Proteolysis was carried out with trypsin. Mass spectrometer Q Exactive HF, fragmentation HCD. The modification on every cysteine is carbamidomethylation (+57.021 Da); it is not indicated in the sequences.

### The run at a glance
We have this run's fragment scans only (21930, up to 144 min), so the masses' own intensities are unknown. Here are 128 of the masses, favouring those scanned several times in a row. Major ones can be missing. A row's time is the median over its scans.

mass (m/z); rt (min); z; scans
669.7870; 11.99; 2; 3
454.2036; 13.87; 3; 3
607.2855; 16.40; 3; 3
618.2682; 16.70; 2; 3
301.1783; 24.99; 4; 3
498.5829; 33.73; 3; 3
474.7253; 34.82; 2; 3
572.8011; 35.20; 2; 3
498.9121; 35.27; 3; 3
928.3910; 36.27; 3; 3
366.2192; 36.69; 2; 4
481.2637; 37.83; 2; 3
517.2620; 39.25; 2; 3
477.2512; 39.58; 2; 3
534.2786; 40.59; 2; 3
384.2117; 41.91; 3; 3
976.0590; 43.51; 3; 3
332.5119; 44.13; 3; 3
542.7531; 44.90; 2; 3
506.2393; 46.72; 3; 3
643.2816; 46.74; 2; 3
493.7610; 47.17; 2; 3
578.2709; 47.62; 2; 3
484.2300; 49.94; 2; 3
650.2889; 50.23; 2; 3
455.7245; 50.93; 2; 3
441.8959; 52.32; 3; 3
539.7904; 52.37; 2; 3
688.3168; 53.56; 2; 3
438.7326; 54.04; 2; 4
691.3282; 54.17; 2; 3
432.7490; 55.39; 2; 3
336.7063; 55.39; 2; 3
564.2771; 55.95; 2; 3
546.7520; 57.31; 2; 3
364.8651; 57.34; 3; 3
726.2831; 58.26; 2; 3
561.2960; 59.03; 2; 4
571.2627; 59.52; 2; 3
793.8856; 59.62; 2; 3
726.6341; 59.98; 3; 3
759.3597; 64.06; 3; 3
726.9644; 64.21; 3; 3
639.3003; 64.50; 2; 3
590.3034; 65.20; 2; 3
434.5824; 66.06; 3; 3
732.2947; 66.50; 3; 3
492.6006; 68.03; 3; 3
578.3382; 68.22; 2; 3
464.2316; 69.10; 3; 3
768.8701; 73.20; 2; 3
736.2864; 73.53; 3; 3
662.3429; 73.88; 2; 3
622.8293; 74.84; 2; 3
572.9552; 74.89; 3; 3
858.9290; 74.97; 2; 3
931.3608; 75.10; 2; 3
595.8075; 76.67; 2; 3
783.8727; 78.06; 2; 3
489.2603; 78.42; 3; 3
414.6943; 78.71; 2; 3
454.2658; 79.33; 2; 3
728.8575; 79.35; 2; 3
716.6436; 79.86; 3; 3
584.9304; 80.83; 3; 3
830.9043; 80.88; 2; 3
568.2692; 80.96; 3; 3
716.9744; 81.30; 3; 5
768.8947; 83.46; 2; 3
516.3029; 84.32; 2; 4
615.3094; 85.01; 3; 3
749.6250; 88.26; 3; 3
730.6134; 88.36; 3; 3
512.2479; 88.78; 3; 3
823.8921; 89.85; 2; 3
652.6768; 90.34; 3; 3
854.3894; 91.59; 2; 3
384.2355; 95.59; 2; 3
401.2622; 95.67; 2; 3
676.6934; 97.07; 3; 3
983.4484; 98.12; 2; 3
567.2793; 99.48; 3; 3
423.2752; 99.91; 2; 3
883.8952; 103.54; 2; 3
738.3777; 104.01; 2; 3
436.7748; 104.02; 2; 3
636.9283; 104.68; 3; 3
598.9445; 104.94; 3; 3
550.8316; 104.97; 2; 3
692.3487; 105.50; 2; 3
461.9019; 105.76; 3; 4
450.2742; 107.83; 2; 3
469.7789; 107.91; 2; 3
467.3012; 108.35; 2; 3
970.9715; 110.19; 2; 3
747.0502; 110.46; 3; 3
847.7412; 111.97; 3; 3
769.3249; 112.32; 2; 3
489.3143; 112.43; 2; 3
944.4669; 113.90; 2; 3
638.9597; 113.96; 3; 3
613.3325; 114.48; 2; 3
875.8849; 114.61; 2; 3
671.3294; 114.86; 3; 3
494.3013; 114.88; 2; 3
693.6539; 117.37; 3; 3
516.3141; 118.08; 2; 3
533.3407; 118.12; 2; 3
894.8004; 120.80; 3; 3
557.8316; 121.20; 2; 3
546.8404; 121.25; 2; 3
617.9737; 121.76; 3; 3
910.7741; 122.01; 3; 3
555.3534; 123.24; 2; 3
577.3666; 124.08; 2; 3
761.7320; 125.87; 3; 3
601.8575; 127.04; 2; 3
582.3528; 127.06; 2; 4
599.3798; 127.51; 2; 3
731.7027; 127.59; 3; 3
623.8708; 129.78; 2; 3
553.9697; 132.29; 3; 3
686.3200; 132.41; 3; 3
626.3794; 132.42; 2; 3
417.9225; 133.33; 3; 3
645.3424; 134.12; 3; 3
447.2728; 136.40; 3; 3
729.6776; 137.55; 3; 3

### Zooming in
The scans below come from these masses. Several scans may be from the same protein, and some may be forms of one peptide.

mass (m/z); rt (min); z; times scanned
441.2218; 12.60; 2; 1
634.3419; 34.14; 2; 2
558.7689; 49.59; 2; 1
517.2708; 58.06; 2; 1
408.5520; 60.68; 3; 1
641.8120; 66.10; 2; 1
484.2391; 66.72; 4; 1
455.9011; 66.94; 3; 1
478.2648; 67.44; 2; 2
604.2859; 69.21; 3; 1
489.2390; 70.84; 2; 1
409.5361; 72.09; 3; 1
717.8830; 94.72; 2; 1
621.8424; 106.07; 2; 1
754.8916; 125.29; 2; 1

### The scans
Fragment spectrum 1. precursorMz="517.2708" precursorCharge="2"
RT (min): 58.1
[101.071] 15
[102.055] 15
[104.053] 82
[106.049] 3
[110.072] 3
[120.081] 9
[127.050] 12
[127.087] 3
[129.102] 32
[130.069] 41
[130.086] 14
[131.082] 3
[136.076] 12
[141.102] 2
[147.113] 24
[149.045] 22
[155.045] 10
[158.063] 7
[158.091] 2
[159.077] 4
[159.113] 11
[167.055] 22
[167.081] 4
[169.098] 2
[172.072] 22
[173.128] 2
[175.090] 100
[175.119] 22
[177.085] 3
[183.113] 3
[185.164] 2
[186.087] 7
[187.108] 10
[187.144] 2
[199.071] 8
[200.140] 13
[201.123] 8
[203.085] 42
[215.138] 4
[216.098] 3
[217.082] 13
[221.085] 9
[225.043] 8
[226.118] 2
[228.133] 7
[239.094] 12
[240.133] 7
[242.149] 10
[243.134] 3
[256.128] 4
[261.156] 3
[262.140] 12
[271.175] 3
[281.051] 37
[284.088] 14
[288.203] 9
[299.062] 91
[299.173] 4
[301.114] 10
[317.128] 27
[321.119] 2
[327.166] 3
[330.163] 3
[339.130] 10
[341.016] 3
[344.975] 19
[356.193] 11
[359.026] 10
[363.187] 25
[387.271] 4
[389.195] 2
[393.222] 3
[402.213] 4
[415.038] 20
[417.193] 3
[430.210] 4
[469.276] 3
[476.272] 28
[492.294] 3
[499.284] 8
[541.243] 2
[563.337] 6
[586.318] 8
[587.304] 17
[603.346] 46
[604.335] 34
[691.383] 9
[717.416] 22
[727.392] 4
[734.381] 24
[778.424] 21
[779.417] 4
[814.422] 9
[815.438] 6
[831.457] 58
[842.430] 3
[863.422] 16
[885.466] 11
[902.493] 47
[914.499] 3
Assignment: MANLQLTDK (99%)
Annotated peaks: imm. Q = 101.07, imm. M = 104.05, y_1-H2O = 129.10, y_1-NH3 = 130.09, y_1 = 147.11, internal AN-CO = 158.09, a_2 = 175.09, internal AN = 186.09, internal LT-CO = 187.14, internal TD-H2O = 199.07, internal NL-CO = 200.14, b_2 = 203.09, internal LT = 215.14, internal TD = 217.08, internal NL = 228.13, internal LQ = 242.15, y_2 = 262.14, internal ANL = 299.17, b_3 = 317.13, internal NLQ = 356.19, y_3 = 363.19, b_4 = 430.21, internal NLQL = 469.28, y_4 = 476.27, b_5-NH3 = 541.24, y_5-H2O = 586.32, y_5-NH3 = 587.30, y_5 = 604.34, y_6 = 717.42, y_7-NH3 = 814.42, y_7 = 831.46, y_8-NH3 = 885.47, y_8 = 902.49

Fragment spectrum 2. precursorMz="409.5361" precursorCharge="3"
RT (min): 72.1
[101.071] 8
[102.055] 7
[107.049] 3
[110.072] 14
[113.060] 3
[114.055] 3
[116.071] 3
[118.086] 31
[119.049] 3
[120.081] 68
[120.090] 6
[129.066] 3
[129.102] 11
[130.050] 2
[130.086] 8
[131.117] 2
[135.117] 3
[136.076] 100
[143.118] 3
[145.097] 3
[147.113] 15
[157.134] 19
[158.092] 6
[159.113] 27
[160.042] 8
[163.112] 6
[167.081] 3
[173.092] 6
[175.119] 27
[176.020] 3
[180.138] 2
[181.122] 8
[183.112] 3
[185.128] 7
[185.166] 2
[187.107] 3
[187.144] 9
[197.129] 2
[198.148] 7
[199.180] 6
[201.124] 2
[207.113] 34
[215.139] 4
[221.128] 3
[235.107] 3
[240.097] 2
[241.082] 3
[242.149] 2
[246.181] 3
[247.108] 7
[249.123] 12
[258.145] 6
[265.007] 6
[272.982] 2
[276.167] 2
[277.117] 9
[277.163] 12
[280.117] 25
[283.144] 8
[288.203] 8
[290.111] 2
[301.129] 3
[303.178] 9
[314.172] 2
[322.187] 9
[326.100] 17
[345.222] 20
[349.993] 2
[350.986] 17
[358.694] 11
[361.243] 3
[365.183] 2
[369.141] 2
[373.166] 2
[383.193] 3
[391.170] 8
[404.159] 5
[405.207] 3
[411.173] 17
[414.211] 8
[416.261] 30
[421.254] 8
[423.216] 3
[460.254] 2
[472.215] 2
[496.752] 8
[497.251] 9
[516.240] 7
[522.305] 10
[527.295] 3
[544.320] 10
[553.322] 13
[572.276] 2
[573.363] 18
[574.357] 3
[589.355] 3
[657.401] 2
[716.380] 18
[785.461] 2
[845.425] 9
Assignment: AYFEYHLQR (99%)
Annotated peaks: imm. Q = 101.07, imm. E = 102.06, imm. H = 110.07, imm. F = 120.08, imm. Y = 136.08, y_1-NH3 = 158.09, y_1 = 175.12, a_2 = 207.11, b_2 = 235.11, internal LQ = 242.15, internal FE-CO = 249.12, internal FE = 277.12, y_4++ = 277.16, internal YH = 301.13, y_2 = 303.18, y_5++ = 358.69, y_6-H2O++ = 414.21, y_3 = 416.26, y_6++ = 423.22, y_7++ = 496.75, y_7++ 13C = 497.25, y_4 = 553.32, y_5 = 716.38, y_6 = 845.43

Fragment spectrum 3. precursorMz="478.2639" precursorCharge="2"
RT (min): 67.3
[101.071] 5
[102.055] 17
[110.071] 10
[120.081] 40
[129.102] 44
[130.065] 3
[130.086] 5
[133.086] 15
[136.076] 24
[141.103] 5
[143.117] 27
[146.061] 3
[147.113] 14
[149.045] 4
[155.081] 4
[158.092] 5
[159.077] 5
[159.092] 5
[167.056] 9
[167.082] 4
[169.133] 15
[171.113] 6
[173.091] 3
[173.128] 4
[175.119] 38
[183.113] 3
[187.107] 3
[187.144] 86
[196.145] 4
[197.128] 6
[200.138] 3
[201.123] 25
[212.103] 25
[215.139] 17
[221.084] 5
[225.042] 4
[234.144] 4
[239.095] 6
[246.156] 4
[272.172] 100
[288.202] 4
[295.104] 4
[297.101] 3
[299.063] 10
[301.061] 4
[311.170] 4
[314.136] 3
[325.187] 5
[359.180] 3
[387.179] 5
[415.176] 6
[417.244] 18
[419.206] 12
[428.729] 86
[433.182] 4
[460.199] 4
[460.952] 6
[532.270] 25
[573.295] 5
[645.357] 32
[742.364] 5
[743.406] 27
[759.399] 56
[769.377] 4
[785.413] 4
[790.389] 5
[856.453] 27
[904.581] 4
Assignment: VPNLDLER (99%)
Annotated peaks: imm. E = 102.06, y_1-NH3 = 158.09, a_2 = 169.13, y_1 = 175.12, b_2 = 197.13, b_3 = 311.17, internal PNL = 325.19, y_3 = 417.24, y_7++ = 428.73, y_4 = 532.27, y_5 = 645.36, y_6-NH3 = 742.36, y_6 = 759.40, y_7 = 856.45

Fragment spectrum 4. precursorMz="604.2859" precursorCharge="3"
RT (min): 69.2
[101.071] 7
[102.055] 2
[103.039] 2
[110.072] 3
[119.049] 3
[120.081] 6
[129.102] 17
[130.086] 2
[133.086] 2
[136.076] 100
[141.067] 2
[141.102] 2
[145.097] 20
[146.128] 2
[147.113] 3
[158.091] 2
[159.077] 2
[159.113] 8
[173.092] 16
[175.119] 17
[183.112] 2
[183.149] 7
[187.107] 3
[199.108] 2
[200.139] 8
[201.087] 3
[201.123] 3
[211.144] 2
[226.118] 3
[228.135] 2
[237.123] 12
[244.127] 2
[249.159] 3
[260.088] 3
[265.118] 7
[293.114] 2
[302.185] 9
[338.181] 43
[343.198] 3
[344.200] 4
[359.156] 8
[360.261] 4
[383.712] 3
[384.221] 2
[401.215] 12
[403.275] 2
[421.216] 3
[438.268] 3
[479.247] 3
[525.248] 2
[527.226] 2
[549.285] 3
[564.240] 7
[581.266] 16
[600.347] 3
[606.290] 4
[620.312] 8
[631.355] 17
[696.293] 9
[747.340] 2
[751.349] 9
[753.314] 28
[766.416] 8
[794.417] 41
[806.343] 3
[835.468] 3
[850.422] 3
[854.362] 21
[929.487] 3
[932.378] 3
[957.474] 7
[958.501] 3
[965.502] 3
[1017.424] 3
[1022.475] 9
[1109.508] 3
Assignment: TYRPLYYTGDQDYR (99%)
Annotated peaks: imm. Q = 101.07, imm. Y = 136.08, internal TG-H2O = 141.07, y_1-NH3 = 158.09, internal TG = 159.08, y_1 = 175.12, internal PL-CO = 183.15, internal PL = 211.14, a_2 = 237.12, b_2 = 265.12, y_2 = 338.18, b_3 = 421.22, b_7++ = 479.25, y_4-NH3 = 564.24, y_4 = 581.27, b_5 = 631.36, y_5 = 696.29, y_6 = 753.31, b_6 = 794.42, y_7 = 854.36, a_7 = 929.49, b_7 = 957.47, y_8 = 1017.42

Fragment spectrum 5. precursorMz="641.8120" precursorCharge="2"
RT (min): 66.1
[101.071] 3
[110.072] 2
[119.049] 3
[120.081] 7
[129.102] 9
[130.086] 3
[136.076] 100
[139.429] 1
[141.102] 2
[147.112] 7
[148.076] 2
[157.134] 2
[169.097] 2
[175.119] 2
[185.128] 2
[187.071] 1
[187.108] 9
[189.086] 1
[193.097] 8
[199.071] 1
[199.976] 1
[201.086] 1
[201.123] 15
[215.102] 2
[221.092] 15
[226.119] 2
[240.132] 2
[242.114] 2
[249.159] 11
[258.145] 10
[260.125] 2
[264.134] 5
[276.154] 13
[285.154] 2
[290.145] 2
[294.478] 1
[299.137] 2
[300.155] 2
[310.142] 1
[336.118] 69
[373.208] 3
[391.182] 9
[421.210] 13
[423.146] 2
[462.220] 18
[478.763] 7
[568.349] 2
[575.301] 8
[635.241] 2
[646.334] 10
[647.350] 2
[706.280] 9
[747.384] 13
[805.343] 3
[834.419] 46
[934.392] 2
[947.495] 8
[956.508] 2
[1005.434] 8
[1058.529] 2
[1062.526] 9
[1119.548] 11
Assignment: YGDISTAIADEK (99%)
Annotated peaks: y_1-H2O = 129.10, y_1-NH3 = 130.09, imm. Y = 136.08, y_1 = 147.11, internal AI-CO = 157.13, internal AI = 185.13, internal AD = 187.07, internal ST = 189.09, a_2 = 193.10, internal IS = 201.12, b_2 = 221.09, internal STA-H2O = 242.11, y_2-H2O = 258.15, internal STA = 260.13, y_2 = 276.15, internal IAD = 300.16, b_3 = 336.12, internal ISTA = 373.21, y_3 = 391.18, y_4 = 462.22, y_5 = 575.30, y_6 = 646.33, y_7 = 747.38, y_8 = 834.42, y_9 = 947.50, y_10 = 1062.53, y_11 = 1119.55

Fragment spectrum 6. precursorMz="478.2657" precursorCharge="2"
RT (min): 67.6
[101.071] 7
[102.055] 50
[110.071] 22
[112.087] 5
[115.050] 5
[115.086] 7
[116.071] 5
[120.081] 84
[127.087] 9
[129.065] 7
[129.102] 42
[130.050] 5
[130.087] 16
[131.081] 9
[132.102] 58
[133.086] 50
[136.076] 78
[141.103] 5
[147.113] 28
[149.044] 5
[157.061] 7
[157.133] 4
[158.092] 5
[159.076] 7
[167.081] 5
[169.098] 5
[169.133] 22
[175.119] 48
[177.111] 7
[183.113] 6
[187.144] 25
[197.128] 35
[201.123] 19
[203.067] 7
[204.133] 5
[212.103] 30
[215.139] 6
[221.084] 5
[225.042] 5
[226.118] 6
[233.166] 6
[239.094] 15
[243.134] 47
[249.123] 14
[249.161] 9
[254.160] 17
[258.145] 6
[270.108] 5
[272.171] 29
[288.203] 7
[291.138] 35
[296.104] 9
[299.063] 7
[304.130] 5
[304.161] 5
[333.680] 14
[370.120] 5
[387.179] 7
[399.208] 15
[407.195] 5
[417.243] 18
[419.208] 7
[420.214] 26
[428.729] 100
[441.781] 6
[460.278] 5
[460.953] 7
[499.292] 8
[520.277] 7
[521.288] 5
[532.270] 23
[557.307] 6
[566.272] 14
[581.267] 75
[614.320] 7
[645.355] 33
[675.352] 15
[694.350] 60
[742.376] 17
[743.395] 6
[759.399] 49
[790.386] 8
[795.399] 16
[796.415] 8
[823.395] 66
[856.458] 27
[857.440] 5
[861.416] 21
Same precursor as scan 3 and at about the same time. Recurring here: scan 3's b_2, y_1, y_3, y_4, y_5, y_6, y_7 and y_7++.
Assignment: VPNLDLER (99%)
Annotated peaks: imm. E = 102.06, imm. R-NH3 = 112.09, y_1-NH3 = 158.09, a_2 = 169.13, y_1 = 175.12, b_2 = 197.13, y_2 = 304.16, y_3 = 417.24, y_7-NH3++ = 420.21, y_7++ = 428.73, y_4 = 532.27, y_5 = 645.36, y_6-NH3 = 742.38, y_6 = 759.40, y_7 = 856.46

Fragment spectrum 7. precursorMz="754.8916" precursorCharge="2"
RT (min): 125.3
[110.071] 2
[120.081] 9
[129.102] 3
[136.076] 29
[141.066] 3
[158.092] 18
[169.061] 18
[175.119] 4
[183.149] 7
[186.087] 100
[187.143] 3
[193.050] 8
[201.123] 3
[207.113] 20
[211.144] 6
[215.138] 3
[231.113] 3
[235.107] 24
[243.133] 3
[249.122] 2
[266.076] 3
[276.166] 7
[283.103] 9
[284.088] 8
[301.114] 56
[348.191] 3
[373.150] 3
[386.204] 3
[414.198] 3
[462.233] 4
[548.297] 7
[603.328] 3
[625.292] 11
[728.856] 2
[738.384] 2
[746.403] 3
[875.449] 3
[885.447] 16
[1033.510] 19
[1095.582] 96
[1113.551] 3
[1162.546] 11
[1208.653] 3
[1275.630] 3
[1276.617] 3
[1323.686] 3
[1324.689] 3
Assignment: NAN(+0.98)IPIFLYGETR (99%)
Annotated peaks: imm. F = 120.08, imm. Y = 136.08, a_2 = 158.09, b_2-NH3 = 169.06, y_1 = 175.12, internal IP-CO = 183.15, b_2 = 186.09, internal IP = 211.14, y_2 = 276.17, b_3-H2O = 283.10, b_3-NH3 = 284.09, b_3 = 301.11, a_4 = 386.20, b_4 = 414.20, y_4 = 462.23, y_9++ = 548.30, y_5 = 625.29, y_6 = 738.38, y_7 = 885.45, y_9 = 1095.58, y_10 = 1208.65, y_11 = 1323.69, y_11 13C = 1324.69

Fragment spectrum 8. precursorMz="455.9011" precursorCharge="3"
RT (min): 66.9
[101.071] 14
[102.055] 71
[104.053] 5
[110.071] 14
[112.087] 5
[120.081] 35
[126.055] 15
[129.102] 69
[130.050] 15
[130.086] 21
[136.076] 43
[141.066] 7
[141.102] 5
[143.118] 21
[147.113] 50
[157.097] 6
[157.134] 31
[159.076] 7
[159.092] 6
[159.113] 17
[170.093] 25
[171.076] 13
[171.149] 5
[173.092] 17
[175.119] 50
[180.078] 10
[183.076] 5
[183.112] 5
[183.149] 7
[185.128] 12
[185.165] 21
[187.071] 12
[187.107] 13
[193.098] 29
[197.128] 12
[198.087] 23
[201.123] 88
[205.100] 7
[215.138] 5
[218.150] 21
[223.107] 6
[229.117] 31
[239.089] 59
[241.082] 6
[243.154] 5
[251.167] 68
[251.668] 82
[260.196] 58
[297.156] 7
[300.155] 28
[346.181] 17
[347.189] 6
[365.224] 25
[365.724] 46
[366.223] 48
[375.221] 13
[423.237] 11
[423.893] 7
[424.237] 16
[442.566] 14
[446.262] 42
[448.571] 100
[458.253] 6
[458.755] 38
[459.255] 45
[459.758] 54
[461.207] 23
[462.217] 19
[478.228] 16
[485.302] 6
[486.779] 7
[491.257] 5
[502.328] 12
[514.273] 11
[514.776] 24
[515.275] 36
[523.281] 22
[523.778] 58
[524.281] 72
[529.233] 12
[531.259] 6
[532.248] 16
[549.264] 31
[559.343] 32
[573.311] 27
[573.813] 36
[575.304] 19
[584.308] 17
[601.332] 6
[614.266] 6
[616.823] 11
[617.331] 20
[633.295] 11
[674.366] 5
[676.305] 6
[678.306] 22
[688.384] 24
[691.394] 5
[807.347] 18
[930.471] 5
Assignment: KGYEAEEIADLK (99%)
Annotated peaks: imm. E = 102.06, y_1-H2O = 129.10, y_1-NH3 = 130.09, imm. Y = 136.08, y_1 = 147.11, y_2 = 260.20, y_3 = 375.22, y_4 = 446.26, b_4-NH3 = 461.21, b_4 = 478.23, b_5-H2O = 531.26, b_5 = 549.26, y_5 = 559.34, b_6 = 678.31, y_6 = 688.38, b_7 = 807.35

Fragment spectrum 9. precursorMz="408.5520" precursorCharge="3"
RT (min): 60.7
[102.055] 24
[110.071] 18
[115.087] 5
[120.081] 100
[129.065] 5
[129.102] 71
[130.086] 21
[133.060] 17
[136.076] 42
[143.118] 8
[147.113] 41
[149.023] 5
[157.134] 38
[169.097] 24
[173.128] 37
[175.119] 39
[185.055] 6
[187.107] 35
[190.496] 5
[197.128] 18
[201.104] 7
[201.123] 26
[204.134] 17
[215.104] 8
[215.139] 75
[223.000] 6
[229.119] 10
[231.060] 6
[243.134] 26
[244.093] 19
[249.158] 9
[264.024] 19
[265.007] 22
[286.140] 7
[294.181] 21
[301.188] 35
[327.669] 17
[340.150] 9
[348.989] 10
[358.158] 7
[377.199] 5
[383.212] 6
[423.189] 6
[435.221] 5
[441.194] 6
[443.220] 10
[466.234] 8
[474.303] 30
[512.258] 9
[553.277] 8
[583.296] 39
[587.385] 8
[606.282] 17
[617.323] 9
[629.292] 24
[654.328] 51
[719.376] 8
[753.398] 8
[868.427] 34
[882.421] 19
Assignment: IEIDVAAEHAR (99%)
Annotated peaks: imm. E = 102.06, imm. H = 110.07, y_1 = 175.12, a_2 = 215.14, b_2 = 243.13, internal DVA = 286.14, y_6++ = 327.67, internal EID-H2O = 340.15, internal EID = 358.16, y_7++ = 377.20, y_3 = 383.21, y_4 = 512.26, y_5 = 583.30, y_6 = 654.33, y_7 = 753.40, y_8 = 868.43

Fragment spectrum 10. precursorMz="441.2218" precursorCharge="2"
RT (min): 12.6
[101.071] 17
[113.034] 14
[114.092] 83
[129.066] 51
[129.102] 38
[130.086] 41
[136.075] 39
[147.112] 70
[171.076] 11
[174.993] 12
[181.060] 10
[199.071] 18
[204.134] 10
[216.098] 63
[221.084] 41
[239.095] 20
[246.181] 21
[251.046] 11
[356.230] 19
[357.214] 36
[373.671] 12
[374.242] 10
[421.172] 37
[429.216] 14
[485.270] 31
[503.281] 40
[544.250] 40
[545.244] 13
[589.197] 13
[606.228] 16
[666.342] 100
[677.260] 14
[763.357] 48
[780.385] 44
Assignment: TNYEQVK (99%)
Annotated peaks: imm. Q = 101.07, y_1-H2O = 129.10, y_1-NH3 = 130.09, imm. Y = 136.08, y_1 = 147.11, b_2-NH3 = 199.07, b_2 = 216.10, y_2 = 246.18, y_3-H2O = 356.23, y_3-NH3 = 357.21, y_3 = 374.24, internal YEQ = 421.17, y_4-H2O = 485.27, y_4 = 503.28, y_5 = 666.34, y_6-NH3 = 763.36, y_6 = 780.39

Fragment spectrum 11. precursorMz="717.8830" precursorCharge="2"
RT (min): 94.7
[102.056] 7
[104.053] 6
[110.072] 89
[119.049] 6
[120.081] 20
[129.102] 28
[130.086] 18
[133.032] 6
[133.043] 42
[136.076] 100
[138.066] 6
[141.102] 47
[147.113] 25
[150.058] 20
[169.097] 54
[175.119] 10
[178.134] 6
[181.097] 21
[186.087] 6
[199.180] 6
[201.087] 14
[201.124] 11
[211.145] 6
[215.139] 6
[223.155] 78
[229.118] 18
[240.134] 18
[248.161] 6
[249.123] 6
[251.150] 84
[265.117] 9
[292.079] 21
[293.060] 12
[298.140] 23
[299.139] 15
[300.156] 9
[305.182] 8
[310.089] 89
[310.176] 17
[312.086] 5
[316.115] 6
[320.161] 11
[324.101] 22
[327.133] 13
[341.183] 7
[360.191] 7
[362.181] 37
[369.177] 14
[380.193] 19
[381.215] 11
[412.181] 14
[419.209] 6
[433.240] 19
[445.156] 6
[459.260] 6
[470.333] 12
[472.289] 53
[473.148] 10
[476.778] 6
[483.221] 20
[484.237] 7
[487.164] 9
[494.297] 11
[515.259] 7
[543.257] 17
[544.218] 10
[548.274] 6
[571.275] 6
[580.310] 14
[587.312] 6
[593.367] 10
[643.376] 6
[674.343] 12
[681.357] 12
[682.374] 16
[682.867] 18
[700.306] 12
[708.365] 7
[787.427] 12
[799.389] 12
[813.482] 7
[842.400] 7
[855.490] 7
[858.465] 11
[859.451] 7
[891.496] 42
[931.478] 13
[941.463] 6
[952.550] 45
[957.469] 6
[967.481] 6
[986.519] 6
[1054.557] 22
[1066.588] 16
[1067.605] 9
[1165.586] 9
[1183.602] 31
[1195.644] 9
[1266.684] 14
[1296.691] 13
Assignment: APAENPYVVLAYK (99%)
Annotated peaks: imm. E = 102.06, y_1-H2O = 129.10, y_1-NH3 = 130.09, imm. Y = 136.08, a_2 = 141.10, y_1 = 147.11, b_2 = 169.10, b_3 = 240.13, internal PAE = 298.14, y_2 = 310.18, a_4 = 341.18, internal PYV = 360.19, b_4 = 369.18, y_3 = 381.22, internal PAEN = 412.18, internal PYVV = 459.26, y_8++ = 476.78, b_5 = 483.22, y_4 = 494.30, y_5 = 593.37, y_12++ = 682.37, b_8 = 842.40, y_7 = 855.49, b_9 = 941.46, y_8 = 952.55, b_10 = 1054.56, y_9 = 1066.59, y_10 = 1195.64, y_11 = 1266.68

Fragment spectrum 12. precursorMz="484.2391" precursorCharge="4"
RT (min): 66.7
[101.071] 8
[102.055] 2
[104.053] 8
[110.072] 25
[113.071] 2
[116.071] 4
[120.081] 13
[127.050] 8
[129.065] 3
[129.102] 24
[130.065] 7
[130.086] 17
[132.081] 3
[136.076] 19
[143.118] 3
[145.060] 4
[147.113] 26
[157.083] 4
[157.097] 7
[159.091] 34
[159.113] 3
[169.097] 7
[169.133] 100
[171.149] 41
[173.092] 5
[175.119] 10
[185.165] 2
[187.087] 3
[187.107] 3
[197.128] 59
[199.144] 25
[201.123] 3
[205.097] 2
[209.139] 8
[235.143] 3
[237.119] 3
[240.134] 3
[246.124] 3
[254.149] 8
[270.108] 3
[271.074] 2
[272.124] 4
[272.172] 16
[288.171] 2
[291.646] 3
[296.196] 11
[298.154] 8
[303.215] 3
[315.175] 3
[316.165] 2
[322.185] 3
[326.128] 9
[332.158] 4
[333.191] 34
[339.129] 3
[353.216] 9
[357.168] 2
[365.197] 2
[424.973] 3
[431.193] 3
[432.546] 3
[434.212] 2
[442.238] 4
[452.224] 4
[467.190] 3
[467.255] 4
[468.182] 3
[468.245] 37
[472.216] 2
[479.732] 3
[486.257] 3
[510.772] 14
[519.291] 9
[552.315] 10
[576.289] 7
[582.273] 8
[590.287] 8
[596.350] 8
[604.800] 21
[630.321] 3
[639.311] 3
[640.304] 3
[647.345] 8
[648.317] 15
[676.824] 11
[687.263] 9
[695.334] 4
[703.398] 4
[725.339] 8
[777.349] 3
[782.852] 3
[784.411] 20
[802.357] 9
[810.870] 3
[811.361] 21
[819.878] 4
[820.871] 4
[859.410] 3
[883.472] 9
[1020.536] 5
Assignment: PVVGDNGSGMHVHQSVWK (99%)
Annotated peaks: imm. Q = 101.07, imm. M = 104.05, imm. H = 110.07, internal GS-H2O = 127.05, y_1-H2O = 129.10, y_1-NH3 = 130.09, internal GS = 145.06, y_1 = 147.11, internal VG = 157.10, imm. W = 159.09, internal SV-CO = 159.11, internal SV-H2O = 169.10, a_2 = 169.13, internal VV-CO = 171.15, internal SV = 187.11, b_2 = 197.13, internal VV = 199.14, internal VGD = 272.12, b_3 = 296.20, y_5-H2O++ = 315.18, y_2-NH3 = 316.17, internal GMH = 326.13, y_2 = 333.19, b_4 = 353.22, y_11+++ = 432.55, y_7++ = 442.24, internal VHQS = 452.22, b_5 = 468.25, precursor-H2O++++ = 479.73, y_8++ = 510.77, y_4 = 519.29, y_9++ = 576.29, y_10++ = 604.80, y_5-NH3 = 630.32, b_7 = 639.31, y_5 = 647.35, y_11++ = 648.32, y_12++ = 676.82, y_13-NH3++ = 725.34, y_14-NH3++ = 782.85, y_6 = 784.41, y_15-H2O++ = 810.87, y_15-NH3++ = 811.36, y_15++ = 819.88, y_7 = 883.47, y_8 = 1020.54

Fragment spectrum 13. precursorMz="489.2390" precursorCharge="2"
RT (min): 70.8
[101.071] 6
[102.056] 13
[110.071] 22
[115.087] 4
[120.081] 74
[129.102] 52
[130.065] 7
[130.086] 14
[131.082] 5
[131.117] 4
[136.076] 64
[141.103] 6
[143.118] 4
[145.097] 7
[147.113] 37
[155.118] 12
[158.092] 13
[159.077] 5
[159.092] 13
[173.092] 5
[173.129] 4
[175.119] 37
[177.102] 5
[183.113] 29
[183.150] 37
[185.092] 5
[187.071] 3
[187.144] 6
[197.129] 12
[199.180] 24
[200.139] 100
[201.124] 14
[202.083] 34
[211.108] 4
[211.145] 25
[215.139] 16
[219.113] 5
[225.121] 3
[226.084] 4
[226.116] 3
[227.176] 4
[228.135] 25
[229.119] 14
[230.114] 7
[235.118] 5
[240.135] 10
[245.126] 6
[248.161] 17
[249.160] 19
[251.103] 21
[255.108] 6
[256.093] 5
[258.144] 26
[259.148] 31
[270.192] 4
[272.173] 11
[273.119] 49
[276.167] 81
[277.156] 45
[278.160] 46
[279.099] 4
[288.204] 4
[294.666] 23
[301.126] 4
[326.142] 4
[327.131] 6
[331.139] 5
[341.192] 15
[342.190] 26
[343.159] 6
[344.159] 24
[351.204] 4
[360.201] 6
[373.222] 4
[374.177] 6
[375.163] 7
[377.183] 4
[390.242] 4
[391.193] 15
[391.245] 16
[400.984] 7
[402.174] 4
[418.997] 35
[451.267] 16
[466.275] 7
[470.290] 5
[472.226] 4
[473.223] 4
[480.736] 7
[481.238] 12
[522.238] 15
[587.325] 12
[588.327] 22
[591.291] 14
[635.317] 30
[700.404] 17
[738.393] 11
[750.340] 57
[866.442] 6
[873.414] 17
Assignment: NLDLMDTR (99%)
Annotated peaks: y_1-NH3 = 158.09, y_1 = 175.12, a_2 = 200.14, b_2-NH3 = 211.11, b_2 = 228.14, y_2 = 276.17, b_3 = 343.16, y_3 = 391.19, y_4 = 522.24, y_5 = 635.32, y_6 = 750.34

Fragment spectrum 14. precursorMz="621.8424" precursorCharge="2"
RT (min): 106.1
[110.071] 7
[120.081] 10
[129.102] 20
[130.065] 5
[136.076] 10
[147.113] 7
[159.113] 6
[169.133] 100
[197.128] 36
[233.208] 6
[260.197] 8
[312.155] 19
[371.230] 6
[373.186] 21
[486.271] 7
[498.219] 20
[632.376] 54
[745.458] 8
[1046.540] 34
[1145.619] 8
Assignment: PVDADIPFQLK (99%)
Annotated peaks: imm. F = 120.08, y_1-H2O = 129.10, y_1 = 147.11, a_2 = 169.13, b_2 = 197.13, y_2 = 260.20, b_3 = 312.16, y_3-NH3 = 371.23, internal PFQ = 373.19, internal IPFQ = 486.27, b_5 = 498.22, y_5 = 632.38, y_6 = 745.46, y_10 = 1145.62

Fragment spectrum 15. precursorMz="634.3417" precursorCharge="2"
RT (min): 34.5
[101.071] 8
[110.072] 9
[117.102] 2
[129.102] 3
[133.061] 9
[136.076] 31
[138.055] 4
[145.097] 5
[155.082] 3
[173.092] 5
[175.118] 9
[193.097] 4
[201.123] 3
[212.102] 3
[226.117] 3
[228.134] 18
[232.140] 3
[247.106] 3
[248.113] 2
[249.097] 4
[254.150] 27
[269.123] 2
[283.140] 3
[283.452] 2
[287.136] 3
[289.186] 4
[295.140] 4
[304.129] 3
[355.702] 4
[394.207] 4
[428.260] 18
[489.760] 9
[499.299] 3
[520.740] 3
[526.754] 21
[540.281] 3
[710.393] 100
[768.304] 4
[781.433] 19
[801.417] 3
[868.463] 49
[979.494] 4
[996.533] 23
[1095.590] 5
Assignment: ATVQSAPNAPVGR (99%)
Annotated peaks: imm. Q = 101.07, a_2 = 145.10, b_2-H2O = 155.08, b_2 = 173.09, y_1 = 175.12, internal TV = 201.12, internal PN = 212.10, internal VQ = 228.13, y_2 = 232.14, b_3-H2O = 254.15, internal QSA-H2O = 269.12, internal APN = 283.14, internal QSA = 287.14, y_7++ = 355.70, y_4 = 428.26, y_10-H2O++ = 489.76, y_5 = 499.30, b_6-H2O = 540.28, y_7 = 710.39, y_8 = 781.43, y_9 = 868.46, y_10-NH3 = 979.49, y_10 = 996.53, y_11 = 1095.59

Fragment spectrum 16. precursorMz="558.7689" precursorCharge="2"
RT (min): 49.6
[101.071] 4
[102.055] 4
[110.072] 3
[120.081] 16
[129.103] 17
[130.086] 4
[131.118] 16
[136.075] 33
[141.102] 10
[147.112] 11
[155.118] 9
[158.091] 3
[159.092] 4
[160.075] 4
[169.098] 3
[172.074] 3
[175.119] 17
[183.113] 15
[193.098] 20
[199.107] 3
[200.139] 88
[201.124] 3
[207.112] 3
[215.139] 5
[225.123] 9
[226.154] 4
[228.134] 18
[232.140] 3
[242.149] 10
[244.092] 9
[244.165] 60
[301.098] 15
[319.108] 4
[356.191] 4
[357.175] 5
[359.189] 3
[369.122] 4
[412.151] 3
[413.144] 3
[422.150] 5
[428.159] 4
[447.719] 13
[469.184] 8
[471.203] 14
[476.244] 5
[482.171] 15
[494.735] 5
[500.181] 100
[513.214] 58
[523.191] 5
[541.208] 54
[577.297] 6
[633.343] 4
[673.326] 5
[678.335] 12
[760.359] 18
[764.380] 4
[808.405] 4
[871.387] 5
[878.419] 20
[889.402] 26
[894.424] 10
Assignment: NIESWQDPK (99%)
Annotated peaks: imm. Q = 101.07, imm. E = 102.06, y_1-H2O = 129.10, y_1-NH3 = 130.09, y_1 = 147.11, imm. W = 159.09, a_2 = 200.14, y_2-H2O = 226.15, b_2 = 228.13, y_2 = 244.17, b_3 = 357.18, y_3 = 359.19, y_5 = 673.33, y_6 = 760.36, y_7-H2O = 871.39, y_7 = 889.40

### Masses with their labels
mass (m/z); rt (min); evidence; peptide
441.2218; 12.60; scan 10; TNYEQVK
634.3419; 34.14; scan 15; ATVQSAPNAPVGR
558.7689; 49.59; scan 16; NIESWQDPK
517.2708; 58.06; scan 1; MANLQLTDK
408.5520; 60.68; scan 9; IEIDVAAEHAR
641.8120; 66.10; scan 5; YGDISTAIADEK
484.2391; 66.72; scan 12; PVVGDNGSGMHVHQSVWK
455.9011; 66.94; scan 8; KGYEAEEIADLK
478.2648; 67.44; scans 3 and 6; VPNLDLER
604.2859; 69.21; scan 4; TYRPLYYTGDQDYR
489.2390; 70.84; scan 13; NLDLMDTR
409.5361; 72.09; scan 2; AYFEYHLQR
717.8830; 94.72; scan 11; APAENPYVVLAYK
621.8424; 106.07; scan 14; PVDADIPFQLK
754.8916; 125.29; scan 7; NAN(+0.98)IPIFLYGETR